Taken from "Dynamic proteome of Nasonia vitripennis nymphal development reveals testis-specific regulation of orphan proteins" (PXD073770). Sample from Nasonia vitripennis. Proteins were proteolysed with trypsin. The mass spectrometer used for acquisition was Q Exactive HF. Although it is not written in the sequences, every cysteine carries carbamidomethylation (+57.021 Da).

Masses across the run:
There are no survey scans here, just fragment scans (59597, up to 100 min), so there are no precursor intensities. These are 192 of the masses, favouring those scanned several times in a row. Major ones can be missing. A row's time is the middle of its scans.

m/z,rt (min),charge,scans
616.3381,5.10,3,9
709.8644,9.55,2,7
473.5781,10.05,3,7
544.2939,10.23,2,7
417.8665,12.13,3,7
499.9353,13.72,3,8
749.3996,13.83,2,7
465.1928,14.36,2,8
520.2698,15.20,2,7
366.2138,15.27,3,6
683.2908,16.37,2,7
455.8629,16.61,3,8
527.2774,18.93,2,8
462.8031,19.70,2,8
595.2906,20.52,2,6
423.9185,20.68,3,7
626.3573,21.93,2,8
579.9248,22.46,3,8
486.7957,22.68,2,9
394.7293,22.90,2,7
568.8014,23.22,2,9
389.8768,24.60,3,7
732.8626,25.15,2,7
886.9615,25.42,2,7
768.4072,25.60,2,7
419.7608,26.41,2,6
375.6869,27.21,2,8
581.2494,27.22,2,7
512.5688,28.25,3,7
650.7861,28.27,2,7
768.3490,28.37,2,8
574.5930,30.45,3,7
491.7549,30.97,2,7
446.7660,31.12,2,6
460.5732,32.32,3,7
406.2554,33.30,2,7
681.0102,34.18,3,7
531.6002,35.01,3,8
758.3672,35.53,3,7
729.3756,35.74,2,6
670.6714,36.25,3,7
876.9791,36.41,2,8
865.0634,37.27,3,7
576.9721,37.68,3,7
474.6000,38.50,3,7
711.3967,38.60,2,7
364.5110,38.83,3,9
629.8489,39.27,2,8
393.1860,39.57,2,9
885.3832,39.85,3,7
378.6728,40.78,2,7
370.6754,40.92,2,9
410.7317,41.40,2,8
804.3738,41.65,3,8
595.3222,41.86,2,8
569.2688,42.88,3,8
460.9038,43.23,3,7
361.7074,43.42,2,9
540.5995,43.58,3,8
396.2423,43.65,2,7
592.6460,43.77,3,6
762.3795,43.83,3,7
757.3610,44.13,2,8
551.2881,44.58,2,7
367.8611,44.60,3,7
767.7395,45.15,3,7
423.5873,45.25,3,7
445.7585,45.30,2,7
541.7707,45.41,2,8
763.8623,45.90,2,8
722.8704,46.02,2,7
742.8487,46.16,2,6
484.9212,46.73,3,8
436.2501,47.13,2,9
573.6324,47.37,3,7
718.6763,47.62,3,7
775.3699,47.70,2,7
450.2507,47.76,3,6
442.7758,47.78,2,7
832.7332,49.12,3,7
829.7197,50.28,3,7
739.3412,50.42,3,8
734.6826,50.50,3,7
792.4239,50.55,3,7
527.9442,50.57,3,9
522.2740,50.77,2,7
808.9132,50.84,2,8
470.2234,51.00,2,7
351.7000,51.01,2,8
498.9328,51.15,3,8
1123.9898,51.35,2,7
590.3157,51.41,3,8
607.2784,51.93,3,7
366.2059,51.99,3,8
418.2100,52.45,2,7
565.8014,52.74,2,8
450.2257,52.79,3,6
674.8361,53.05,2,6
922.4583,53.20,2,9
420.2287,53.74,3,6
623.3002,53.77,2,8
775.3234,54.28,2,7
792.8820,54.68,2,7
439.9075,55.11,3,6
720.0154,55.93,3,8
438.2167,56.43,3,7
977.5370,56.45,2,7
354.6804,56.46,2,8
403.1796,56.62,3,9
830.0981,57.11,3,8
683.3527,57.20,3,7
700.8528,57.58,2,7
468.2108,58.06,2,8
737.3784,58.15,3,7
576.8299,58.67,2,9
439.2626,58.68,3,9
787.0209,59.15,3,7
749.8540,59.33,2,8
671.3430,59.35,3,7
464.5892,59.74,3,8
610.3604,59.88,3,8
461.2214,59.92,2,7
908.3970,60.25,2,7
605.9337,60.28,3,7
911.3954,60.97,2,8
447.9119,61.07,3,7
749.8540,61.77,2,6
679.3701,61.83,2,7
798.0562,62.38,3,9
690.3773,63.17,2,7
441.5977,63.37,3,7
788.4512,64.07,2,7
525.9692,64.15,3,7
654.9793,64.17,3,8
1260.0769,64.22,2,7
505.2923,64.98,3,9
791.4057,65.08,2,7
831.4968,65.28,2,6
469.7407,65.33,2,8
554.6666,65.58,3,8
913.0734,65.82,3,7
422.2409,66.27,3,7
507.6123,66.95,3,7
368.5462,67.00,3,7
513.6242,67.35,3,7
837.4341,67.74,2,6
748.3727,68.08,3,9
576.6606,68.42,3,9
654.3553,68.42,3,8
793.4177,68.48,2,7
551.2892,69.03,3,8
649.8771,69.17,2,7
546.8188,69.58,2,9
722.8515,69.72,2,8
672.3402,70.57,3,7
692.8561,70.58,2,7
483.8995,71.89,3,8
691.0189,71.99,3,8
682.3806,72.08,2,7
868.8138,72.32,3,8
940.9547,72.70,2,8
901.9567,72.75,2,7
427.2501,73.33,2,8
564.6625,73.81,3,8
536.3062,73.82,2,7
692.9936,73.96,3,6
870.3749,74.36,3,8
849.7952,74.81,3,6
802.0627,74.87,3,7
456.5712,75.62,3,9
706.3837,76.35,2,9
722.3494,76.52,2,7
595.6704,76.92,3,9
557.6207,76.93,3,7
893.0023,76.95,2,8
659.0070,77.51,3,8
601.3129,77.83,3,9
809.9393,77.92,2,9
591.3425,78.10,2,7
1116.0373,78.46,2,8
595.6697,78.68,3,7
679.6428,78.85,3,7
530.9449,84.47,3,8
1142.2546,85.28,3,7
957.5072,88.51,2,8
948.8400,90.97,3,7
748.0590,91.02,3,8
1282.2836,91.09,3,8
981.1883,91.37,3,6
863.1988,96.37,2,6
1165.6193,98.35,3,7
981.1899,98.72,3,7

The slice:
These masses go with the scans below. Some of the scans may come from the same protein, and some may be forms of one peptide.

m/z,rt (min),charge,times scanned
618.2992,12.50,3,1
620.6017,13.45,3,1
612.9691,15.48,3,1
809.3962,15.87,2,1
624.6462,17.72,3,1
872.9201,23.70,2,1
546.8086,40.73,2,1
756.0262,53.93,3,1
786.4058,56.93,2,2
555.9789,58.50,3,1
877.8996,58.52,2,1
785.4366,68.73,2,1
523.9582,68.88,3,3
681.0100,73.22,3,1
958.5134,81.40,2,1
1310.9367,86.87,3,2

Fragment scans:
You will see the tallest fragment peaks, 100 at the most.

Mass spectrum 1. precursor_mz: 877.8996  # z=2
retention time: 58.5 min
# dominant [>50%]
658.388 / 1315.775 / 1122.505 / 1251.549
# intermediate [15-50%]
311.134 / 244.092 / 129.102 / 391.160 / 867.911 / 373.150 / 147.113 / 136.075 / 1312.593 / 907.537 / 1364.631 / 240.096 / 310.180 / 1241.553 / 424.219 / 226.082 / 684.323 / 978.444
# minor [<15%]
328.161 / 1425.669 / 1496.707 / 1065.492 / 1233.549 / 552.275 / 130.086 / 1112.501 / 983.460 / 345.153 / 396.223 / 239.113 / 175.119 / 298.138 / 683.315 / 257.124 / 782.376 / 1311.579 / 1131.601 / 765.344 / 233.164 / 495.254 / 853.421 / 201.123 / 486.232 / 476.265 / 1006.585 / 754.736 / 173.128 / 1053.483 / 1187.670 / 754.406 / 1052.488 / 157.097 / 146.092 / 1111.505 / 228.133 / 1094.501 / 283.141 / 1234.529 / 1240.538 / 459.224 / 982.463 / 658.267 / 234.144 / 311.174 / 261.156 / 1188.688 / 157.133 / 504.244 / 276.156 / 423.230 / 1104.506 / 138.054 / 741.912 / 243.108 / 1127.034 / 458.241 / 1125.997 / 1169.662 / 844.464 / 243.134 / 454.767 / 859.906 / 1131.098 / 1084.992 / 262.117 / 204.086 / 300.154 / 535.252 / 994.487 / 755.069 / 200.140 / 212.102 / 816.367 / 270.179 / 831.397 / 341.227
Sequences that fit:
1. ENFLEGSVNCESIEK 0.99
Source protein: Protein DIS3 homolog (100114254, A0A7M7G3Q8)
Assignments:
y1-H2O: 129.102
y1-NH3: 130.086
y1: 147.113
b2-H2O: 226.082
b2: 244.092
y2: 276.156
LEG internal: 300.154
b3-H2O: 373.150
b3: 391.160
y4: 476.265
b4-H2O: 486.232
b4: 504.244
y6: 765.344
y9: 1065.492
y10-H2O: 1104.506
y10: 1122.505
y11-H2O: 1233.549
y11-NH3: 1234.529
y11: 1251.549
y12: 1364.631

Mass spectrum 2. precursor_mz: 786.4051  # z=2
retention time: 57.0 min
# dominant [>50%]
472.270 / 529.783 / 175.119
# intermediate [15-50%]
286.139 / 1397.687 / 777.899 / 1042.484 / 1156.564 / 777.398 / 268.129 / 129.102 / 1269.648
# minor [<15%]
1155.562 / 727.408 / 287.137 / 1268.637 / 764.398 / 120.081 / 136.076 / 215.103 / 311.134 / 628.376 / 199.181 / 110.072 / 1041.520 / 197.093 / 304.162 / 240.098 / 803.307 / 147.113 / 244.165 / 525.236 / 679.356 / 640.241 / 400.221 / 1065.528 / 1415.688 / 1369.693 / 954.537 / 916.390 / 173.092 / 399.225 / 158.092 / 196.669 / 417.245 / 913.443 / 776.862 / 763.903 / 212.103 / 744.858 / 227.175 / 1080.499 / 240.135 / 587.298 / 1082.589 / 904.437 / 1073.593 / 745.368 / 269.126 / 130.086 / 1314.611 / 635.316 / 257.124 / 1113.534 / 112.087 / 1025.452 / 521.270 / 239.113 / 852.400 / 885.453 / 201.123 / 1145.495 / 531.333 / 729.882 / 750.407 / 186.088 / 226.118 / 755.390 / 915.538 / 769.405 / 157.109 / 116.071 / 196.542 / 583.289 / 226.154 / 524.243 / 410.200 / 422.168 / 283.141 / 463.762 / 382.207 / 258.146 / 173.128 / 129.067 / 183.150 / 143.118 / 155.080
Sequences that fit:
1. (+42.01)-ATAIDDRQELLER 0.99
Source protein: Plastin-2 (A0A7M7H9A6)
Assignments:
immonium R-NH3: 112.087
TA-H2O internal: 155.080
y1-H2O: 157.109
y1-NH3: 158.092
TA internal: 173.092
y1: 175.119
b2-H2O: 197.093
LL-CO internal: 199.181
b2: 215.103
LL internal: 227.175
a3: 258.146
b3-H2O: 268.129
b3: 286.139
y2-NH3: 287.137
y2: 304.162
b4: 399.225
y3-NH3: 400.221
y3: 417.245
y7-NH3(2+): 463.762
y7(2+): 472.270
y8-NH3(2+): 521.270
y8(2+): 529.783
y9(2+): 587.298
y11(2+): 679.356
y12(2+): 729.882
prec-H2O(2+): 777.398
prec-NH3(2+): 777.899
b8: 913.443
b9-NH3: 1025.452
y8-NH3: 1041.520
b9: 1042.484
b10: 1155.562
y9-NH3: 1156.564
b11: 1268.637
y10-NH3: 1269.648
a12: 1369.693
b12: 1397.687

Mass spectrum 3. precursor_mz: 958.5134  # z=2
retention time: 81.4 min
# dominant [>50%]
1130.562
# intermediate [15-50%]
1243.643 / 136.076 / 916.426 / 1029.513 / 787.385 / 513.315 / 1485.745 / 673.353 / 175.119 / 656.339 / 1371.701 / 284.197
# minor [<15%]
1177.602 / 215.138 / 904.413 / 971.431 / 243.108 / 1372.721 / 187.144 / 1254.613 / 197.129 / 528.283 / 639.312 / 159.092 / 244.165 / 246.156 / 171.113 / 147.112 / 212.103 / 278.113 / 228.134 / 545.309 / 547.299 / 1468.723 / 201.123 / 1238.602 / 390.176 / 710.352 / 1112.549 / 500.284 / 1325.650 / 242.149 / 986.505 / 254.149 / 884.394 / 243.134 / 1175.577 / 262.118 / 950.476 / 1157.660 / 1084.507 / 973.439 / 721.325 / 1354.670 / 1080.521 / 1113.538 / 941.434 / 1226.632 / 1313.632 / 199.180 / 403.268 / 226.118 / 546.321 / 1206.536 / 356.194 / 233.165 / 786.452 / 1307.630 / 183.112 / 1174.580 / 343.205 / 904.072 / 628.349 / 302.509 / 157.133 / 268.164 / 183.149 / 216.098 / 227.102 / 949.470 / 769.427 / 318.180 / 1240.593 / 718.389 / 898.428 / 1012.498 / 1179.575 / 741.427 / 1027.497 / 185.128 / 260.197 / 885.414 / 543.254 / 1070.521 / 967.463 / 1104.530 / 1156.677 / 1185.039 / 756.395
Sequences that fit:
1. IGLFNQITLENCPGLAR 0.90
Source protein: Plastin-2 (A0A7M7H9A6)
Assignments:
LA-CO internal: 157.133
b2: 171.113
y1: 175.119
LA internal: 185.128
IT-CO internal: 187.144
IT-H2O internal: 197.129
IT internal: 215.138
QI internal: 242.149
NQ internal: 243.108
LE internal: 243.134
y2: 246.156
FN internal: 262.118
PGL internal: 268.164
b3: 284.197
GLF internal: 318.180
NQI internal: 356.194
FNQ internal: 390.176
y5: 513.315
b5-NH3: 528.283
b5: 545.309
b6-NH3: 656.339
b7-NH3: 769.427
b7: 786.452
y7: 787.385
y8-H2O: 898.428
y8: 916.426
y9-NH3: 1012.498
y9: 1029.513
y10-H2O: 1112.549
y10-NH3: 1113.538
y10: 1130.562
b11-NH3: 1226.632
y12-NH3: 1354.670
y12: 1371.701
y13-NH3: 1468.723
y13: 1485.745

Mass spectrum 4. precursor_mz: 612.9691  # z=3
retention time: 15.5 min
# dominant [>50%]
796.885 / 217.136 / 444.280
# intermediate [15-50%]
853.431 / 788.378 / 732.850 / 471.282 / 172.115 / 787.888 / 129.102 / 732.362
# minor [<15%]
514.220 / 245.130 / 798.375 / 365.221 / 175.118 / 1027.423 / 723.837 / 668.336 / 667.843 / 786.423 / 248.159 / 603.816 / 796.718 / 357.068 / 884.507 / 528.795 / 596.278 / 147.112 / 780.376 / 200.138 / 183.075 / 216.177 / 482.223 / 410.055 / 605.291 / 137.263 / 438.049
Sequences that fit:
1. MIEEYDDKRRPQEK 0.99
Source protein: Plastin-2 (A0A7M7H9A6)
Assignments:
y1-H2O: 129.102
y1: 147.112
a2: 217.136
b2: 245.130
y7(2+): 471.282
y8(2+): 528.795
y10(2+): 667.843
y11(2+): 732.362
y12-H2O(2+): 787.888
y12-NH3(2+): 788.378
y12(2+): 796.885
y13(2+): 853.431

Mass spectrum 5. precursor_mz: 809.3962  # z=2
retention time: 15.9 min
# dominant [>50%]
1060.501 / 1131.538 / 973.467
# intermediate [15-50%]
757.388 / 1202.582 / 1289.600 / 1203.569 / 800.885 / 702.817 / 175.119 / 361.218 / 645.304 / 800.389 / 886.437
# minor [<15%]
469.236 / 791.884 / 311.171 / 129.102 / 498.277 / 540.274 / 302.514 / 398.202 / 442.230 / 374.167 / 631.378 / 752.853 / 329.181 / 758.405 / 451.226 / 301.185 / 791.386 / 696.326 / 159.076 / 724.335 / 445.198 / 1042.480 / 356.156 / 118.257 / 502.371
Sequences that fit:
1. LGGTSAASSEGTTHSVR 0.99
Source protein: Plastin-2 (A0A7M7H9A6)
Assignments:
GT internal: 159.076
y1: 175.119
a4: 301.185
b4-H2O: 311.171
b4: 329.181
y3: 361.218
b5-H2O: 398.202
b6-H2O: 469.236
y4: 498.277
b7-H2O: 540.274
y13(2+): 645.304
y15(2+): 724.335
y16(2+): 752.853
y7: 757.388
prec-H2O(2+): 800.389
prec-NH3(2+): 800.885
y8: 886.437
y9: 973.467
y10-H2O: 1042.480
y10: 1060.501
y11: 1131.538
y12: 1202.582
y13: 1289.600

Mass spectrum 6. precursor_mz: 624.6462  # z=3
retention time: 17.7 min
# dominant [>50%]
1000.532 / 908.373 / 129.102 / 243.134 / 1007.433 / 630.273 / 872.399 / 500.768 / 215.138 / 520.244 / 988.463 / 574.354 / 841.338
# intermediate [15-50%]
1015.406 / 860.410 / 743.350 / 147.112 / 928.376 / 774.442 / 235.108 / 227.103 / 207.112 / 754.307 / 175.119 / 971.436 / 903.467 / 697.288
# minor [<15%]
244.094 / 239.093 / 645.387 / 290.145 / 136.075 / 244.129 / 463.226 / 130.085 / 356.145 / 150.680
Sequences that fit:
1. KDEQEIEPEEAPTTKK 0.99
Source protein: Protein DIS3 homolog (100114254, A0A7M7G3Q8)
Assignments:
y1-H2O: 129.102
y1-NH3: 130.085
y1: 147.112
b2-NH3: 227.103
b2: 244.129
b3-NH3: 356.145
y9(2+): 500.768
y5: 574.354
b5: 630.273
y6: 645.387
b6: 743.350
y7: 774.442
b7: 872.399
y8: 903.467
y9: 1000.532

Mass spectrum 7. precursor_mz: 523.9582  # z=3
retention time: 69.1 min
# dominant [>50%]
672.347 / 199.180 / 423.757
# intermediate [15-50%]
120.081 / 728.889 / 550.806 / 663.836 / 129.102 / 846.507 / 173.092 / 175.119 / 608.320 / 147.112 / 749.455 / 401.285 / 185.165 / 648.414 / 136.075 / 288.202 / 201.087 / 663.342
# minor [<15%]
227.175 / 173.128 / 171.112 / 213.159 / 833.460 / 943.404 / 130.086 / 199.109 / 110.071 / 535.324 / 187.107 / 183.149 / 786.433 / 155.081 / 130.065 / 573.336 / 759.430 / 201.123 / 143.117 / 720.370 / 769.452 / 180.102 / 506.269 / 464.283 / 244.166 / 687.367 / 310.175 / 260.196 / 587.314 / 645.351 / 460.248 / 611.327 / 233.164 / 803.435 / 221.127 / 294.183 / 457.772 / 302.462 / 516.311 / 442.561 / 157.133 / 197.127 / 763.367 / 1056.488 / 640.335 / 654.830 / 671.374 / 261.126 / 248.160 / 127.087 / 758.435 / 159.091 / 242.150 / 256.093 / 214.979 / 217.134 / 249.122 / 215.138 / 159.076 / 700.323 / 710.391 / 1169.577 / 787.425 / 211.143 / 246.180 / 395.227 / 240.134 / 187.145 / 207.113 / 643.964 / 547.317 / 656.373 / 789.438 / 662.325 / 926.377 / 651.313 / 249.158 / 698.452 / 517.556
Sequences that fit:
1. LLQDGERIEDLLR 0.99
Source protein: Plastin-2 (A0A7M7H9A6)
Assignments:
y1: 175.119
a2: 199.180
b2: 227.175
y2: 288.202
y3: 401.285
y7(2+): 457.772
y4: 516.311
y9(2+): 550.806
y10(2+): 608.320
y5: 645.351
y11-H2O(2+): 663.342
y11-NH3(2+): 663.836
y11(2+): 672.347
y12-NH3(2+): 720.370
y12(2+): 728.889
y6: 758.435
b10: 1169.577

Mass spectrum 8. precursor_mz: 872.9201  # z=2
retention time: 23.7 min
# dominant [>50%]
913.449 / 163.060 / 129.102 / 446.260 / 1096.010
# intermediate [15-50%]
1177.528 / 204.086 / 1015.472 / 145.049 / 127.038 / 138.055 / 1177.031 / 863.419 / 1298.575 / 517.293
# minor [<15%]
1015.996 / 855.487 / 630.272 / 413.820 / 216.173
Sequences that fit:
1. KDEQEIEPEEAPTTK at M+1 0.60
2. other 0.40
Source protein: Protein DIS3 homolog (100114254, A0A7M7G3Q8), if the peptide is right
Assignments:
y1-H2O: 129.102
y4: 446.260
y5: 517.293
b5: 630.272
prec-H2O(2+): 863.419
b11: 1298.575

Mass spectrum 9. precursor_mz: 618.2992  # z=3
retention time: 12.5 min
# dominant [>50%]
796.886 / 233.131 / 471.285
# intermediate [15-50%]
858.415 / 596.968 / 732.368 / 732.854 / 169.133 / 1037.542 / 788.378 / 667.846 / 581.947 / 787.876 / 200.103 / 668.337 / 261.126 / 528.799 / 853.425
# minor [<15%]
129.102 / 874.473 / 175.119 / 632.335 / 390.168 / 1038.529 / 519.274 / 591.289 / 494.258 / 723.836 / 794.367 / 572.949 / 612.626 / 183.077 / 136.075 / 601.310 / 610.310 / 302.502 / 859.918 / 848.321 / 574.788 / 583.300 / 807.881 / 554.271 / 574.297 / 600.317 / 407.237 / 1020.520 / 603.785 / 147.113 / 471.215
Compared with scan 4, this peptide measures about 15.99 Da heavier. The peaks in common include scan 4's y1, y7(2+), y8(2+), y10(2+), y11(2+), y12(2+) and y13(2+). Moved by the same mass: that scan's b2 to 261.126.
Sequences that fit:
1. M(+15.99)IEEYDDKRRPQEK 0.99
Source protein: Plastin-2 (A0A7M7H9A6)
Assignments:
y1-H2O: 129.102
immonium Y: 136.075
y1: 147.113
a2: 233.131
b2: 261.126
b3: 390.168
y6(2+): 407.237
y7(2+): 471.285
y8(2+): 528.799
prec-CH4SO(3+): 596.968
prec-NH3(3+): 612.626
y10(2+): 667.846
y11(2+): 732.368
y12-H2O(2+): 787.876
y12-NH3(2+): 788.378
y12(2+): 796.886
y13(2+): 853.425

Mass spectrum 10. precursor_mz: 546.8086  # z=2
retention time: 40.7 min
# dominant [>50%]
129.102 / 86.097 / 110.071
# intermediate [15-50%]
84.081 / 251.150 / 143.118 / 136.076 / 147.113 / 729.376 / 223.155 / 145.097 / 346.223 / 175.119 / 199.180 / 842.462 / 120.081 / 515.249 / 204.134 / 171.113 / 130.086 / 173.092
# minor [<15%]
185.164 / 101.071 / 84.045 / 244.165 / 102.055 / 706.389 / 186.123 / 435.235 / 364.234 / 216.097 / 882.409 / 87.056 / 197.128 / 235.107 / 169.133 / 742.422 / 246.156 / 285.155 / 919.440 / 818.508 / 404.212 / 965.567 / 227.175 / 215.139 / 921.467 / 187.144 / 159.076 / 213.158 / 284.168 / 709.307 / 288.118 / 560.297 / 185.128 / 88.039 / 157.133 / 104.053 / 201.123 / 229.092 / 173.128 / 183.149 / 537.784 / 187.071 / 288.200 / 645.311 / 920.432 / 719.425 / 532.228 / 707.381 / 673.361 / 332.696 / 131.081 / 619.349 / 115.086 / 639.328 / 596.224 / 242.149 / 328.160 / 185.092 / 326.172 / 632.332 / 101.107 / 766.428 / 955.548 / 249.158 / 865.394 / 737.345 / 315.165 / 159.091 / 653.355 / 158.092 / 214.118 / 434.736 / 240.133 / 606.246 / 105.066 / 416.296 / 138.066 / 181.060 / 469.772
Sequences that fit:
1. HLLPIDAEGK 0.99
Source protein: Plastin-2 (A0A7M7H9A6)
Assignments:
immonium E-H2O: 84.045
immonium K-NH3: 84.081
immonium L/I: 86.097
immonium D: 88.039
immonium K: 101.107
immonium E: 102.055
immonium H: 110.071
y1-H2O: 129.102
y1-NH3: 130.086
y1: 147.113
y2-H2O: 186.123
y2: 204.134
a2: 223.155
b2: 251.150
y3-H2O: 315.165
PID internal: 326.172
b3-H2O: 346.223
b3: 364.234
y4: 404.212
y7: 729.376
b7-H2O: 742.422
y8: 842.462
y9: 955.548

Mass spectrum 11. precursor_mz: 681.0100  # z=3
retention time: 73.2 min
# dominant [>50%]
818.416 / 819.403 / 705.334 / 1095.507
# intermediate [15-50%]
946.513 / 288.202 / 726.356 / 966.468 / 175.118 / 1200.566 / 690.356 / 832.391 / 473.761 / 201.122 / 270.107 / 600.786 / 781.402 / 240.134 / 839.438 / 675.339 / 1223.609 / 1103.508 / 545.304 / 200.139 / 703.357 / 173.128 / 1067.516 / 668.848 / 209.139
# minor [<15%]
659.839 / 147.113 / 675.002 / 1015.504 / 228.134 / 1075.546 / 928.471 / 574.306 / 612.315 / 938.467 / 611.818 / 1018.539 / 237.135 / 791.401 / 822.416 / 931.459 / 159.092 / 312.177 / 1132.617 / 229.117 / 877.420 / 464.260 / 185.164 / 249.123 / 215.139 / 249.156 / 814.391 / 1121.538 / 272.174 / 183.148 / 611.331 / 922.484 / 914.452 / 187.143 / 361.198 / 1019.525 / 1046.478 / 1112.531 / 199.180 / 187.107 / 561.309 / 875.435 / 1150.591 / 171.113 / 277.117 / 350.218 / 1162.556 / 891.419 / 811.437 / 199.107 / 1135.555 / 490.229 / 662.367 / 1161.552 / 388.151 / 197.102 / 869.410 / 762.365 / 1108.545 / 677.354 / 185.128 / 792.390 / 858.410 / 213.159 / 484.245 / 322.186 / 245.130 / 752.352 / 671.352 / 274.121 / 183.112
Sequences that fit:
1. GRLSFEEFEKLCQELR 0.99
Source protein: Plastin-2 (A0A7M7H9A6)
Assignments:
LS-CO internal: 173.128
y1: 175.118
LS-H2O internal: 183.112
b2-NH3: 197.102
LS internal: 201.122
FE-CO internal: 249.123
LC internal: 274.121
FE internal: 277.117
y2: 288.202
y7(2+): 473.761
y4: 545.304
b5: 561.309
y9(2+): 611.818
b10(2+): 612.315
b11-H2O(2+): 659.839
b11(2+): 668.848
prec-H2O(3+): 675.002
prec-NH3(3+): 675.339
b6: 690.356
y5: 705.334
a7: 791.401
y12(2+): 814.391
y6: 818.416
b7: 819.403
b14(2+): 877.420
y14(2+): 914.452
a8: 938.467
y7: 946.513
b8: 966.468
a9: 1067.516
y8: 1075.546
b9: 1095.507
b10: 1223.609
Probably co-isolated: HVINFDLPGDVEEYVHR [z=3] - b2 237.135, y2 312.177, b3 350.218, b4 464.260, y4 574.306, b5 611.331, y5 703.357, b6 726.356, y6 832.391, b7 839.438, y7 931.459, y9 1103.508, b10 1108.545, y10 1200.566

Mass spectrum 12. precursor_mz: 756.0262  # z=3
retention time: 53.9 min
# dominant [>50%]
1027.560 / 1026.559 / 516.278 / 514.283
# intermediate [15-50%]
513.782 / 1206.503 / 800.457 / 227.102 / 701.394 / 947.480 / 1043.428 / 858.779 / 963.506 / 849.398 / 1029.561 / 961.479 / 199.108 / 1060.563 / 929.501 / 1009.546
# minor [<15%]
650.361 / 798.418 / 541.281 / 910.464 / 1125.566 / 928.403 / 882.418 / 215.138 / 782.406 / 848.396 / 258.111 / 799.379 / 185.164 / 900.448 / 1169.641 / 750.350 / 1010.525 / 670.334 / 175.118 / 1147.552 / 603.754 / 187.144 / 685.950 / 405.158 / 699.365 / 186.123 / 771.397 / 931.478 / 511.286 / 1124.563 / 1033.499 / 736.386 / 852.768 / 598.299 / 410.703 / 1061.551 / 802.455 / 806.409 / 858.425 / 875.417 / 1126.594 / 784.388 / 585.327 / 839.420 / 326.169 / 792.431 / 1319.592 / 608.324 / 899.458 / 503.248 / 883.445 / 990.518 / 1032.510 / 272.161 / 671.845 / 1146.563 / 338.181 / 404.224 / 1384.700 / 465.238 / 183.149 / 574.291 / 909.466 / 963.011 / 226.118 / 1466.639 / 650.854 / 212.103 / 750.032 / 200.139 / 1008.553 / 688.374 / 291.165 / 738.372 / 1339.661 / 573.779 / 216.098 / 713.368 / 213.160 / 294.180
Sequences that fit:
1. KGETSPVTFIYDEEEHTQR 0.99
Source protein: Protein DIS3 homolog (100114254, A0A7M7G3Q8)
Assignments:
y1: 175.118
b2: 186.123
y3: 404.224
b9-H2O(2+): 465.238
b5: 503.248
y4: 541.281
y9(2+): 603.754
y5: 670.334
b7: 699.365
prec-H2O(3+): 750.032
prec-NH3(3+): 750.350
b8-H2O: 782.406
y6: 799.379
y14(2+): 882.418
y7: 928.403
b9: 947.480
y8: 1043.428
b10: 1060.563
y9: 1206.503
y10: 1319.592
y11: 1466.639

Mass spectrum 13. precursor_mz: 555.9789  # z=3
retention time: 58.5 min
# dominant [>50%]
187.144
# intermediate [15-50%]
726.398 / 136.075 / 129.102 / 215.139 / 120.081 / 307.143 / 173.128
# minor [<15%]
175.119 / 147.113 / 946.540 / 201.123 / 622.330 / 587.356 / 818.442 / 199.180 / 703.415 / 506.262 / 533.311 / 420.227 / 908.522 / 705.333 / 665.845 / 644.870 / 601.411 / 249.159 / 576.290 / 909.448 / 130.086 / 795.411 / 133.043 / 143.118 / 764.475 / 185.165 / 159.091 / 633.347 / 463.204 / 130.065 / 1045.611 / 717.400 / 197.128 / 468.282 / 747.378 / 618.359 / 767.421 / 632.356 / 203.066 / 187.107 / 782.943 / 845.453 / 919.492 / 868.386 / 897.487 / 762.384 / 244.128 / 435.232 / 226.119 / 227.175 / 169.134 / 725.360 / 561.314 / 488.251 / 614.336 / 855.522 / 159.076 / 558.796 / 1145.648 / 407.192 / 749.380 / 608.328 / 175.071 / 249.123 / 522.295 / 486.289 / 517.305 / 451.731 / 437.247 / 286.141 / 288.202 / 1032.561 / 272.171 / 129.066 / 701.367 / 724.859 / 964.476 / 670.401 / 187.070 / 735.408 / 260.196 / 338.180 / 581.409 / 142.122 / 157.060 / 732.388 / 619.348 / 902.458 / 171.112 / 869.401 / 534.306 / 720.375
Sequences that fit:
1. TLYDKVKDGILLCK 0.99
Source protein: Plastin-2 (A0A7M7H9A6)
Assignments:
y1-H2O: 129.102
y1-NH3: 130.086
immonium C(cam): 133.043
immonium Y: 136.075
GI-CO internal: 143.118
y1: 147.113
GI internal: 171.112
a2: 187.144
b2-H2O: 197.128
IL-CO internal: 199.180
b2: 215.139
IL internal: 227.175
DK internal: 244.128
DGI internal: 286.141
y2: 307.143
YDK internal: 407.192
y3: 420.227
YDKV internal: 506.262
y13(3+): 522.295
y4: 533.311
b10-NH3(2+): 558.796
y10(2+): 587.356
y11(2+): 644.870
y6: 703.415
y12-H2O(2+): 717.400
y12(2+): 726.398
y13(2+): 782.943
y7: 818.442
y8: 946.540
y9: 1045.611

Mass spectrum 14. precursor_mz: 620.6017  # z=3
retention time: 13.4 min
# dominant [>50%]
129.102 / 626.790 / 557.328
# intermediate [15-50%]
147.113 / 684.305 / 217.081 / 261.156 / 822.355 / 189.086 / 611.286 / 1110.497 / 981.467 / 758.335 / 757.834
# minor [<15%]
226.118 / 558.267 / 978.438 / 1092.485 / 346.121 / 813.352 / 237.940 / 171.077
Sequences that fit:
1. SEEFDHENNSQDRPR 0.90
Source protein: PIN domain-containing protein (A0A7M7T7F7)
Assignments:
a2: 189.086
b2: 217.081
b3: 346.121
y9(2+): 558.267
y10(2+): 626.790
y11(2+): 684.305
y12(2+): 757.834
y12(2+) isotope: 758.335
y13-H2O(2+): 813.352
y13(2+): 822.355

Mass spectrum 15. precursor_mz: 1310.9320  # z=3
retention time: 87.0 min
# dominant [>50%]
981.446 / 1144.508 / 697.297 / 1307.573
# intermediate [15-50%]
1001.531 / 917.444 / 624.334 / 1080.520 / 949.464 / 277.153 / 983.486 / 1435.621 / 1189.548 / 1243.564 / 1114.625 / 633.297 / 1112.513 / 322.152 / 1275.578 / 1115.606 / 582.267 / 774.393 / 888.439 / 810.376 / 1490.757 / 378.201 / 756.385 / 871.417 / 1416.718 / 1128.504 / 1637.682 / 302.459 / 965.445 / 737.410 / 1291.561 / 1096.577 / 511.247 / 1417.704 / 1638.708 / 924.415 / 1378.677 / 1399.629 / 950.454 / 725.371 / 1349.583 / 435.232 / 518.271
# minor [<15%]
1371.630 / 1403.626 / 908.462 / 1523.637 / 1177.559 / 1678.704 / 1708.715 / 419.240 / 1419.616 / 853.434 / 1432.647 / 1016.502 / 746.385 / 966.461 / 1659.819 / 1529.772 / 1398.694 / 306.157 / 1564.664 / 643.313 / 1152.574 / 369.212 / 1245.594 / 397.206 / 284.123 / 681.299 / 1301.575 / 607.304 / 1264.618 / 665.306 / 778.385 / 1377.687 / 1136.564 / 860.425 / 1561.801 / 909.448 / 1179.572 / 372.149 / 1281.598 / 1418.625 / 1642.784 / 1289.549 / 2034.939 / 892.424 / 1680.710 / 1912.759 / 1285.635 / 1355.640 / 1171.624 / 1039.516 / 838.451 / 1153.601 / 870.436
Sequences that fit: unknown

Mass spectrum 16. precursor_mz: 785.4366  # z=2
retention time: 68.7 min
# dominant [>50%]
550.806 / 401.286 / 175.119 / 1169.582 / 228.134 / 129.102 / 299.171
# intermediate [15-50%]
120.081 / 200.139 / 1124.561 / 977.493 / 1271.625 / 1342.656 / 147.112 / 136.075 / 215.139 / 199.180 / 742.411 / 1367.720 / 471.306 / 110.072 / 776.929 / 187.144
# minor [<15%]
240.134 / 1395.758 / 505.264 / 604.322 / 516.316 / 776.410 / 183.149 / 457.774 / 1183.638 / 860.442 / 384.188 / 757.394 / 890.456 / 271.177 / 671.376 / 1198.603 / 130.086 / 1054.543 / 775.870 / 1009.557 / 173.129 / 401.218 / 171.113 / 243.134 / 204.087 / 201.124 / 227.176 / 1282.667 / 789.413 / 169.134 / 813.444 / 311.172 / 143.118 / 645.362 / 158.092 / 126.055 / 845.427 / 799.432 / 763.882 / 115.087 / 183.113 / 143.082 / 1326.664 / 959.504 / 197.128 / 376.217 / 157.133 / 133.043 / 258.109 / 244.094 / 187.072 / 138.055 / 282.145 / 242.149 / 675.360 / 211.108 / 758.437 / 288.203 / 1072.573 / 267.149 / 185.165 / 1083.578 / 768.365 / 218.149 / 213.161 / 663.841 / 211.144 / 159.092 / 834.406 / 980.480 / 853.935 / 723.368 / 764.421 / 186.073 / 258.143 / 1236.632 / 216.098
The same neutral mass as scan 7, at another charge and at about the same time. The peaks in common include that scan's y1, y2, y3, y4, y5, y6, y7(2+) and y9(2+).
Sequences that fit:
1. LLQDGERIEDLLR 0.99
Source protein: Plastin-2 (A0A7M7H9A6)
Assignments:
y1-NH3: 158.092
y1: 175.119
a2: 199.180
b2: 227.176
y2-NH3: 271.177
y2: 288.203
y3: 401.286
y7(2+): 457.774
y4: 516.316
y9(2+): 550.806
y5: 645.362
y11-NH3(2+): 663.841
y6: 758.437
prec-NH3(2+): 776.929
b9: 1054.543
y9-NH3: 1083.578
b10: 1169.582
y10-NH3: 1198.603
b11: 1282.667
y11-NH3: 1326.664
b12: 1395.758

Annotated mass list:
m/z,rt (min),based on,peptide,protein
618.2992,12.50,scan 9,M(+15.99)IEEYDDKRRPQEK,Plastin-2 (A0A7M7H9A6)
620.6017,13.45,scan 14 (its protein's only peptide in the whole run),SEEFDHENNSQDRPR,PIN domain-containing protein (A0A7M7T7F7) (rests on one peptide)
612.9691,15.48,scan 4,MIEEYDDKRRPQEK,Plastin-2 (A0A7M7H9A6)
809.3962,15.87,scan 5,LGGTSAASSEGTTHSVR,Plastin-2 (A0A7M7H9A6)
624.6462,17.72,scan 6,KDEQEIEPEEAPTTKK,Protein DIS3 homolog (A0A7M7G3Q8)
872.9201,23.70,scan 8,KDEQEIEPEEAPTTK at M+1 (uncertain),"Protein DIS3 homolog (A0A7M7G3Q8), if the peptide is right"
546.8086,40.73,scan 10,HLLPIDAEGK,Plastin-2 (A0A7M7H9A6)
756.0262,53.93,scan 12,KGETSPVTFIYDEEEHTQR,Protein DIS3 homolog (A0A7M7G3Q8)
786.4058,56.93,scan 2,(+42.01)-ATAIDDRQELLER,Plastin-2 (A0A7M7H9A6)
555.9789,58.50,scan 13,TLYDKVKDGILLCK,Plastin-2 (A0A7M7H9A6)
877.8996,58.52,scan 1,ENFLEGSVNCESIEK,Protein DIS3 homolog (A0A7M7G3Q8)
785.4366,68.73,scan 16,LLQDGERIEDLLR,Plastin-2 (A0A7M7H9A6)
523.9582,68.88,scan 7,LLQDGERIEDLLR,Plastin-2 (A0A7M7H9A6)
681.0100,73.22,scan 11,GRLSFEEFEKLCQELR,Plastin-2 (A0A7M7H9A6)
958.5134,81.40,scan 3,IGLFNQITLENCPGLAR,Plastin-2 (A0A7M7H9A6)
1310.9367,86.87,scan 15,no label,-

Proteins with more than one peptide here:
- Scans 1, 6 and 12: 3 peptides of Protein DIS3 homolog (100114254, A0A7M7G3Q8). These scans cover residues 253-267, 873-891 and 961-976 of its 985 residues. Scan 8 may belong here too.
- Scans 2, 3, 4, 5, 7, 9, 10, 11, 13 and 16: 8 peptides of Plastin-2 (A0A7M7H9A6). These scans cover residues 2-14, 50-79, 100-116, 139-162 and 231-260 of its 640 residues.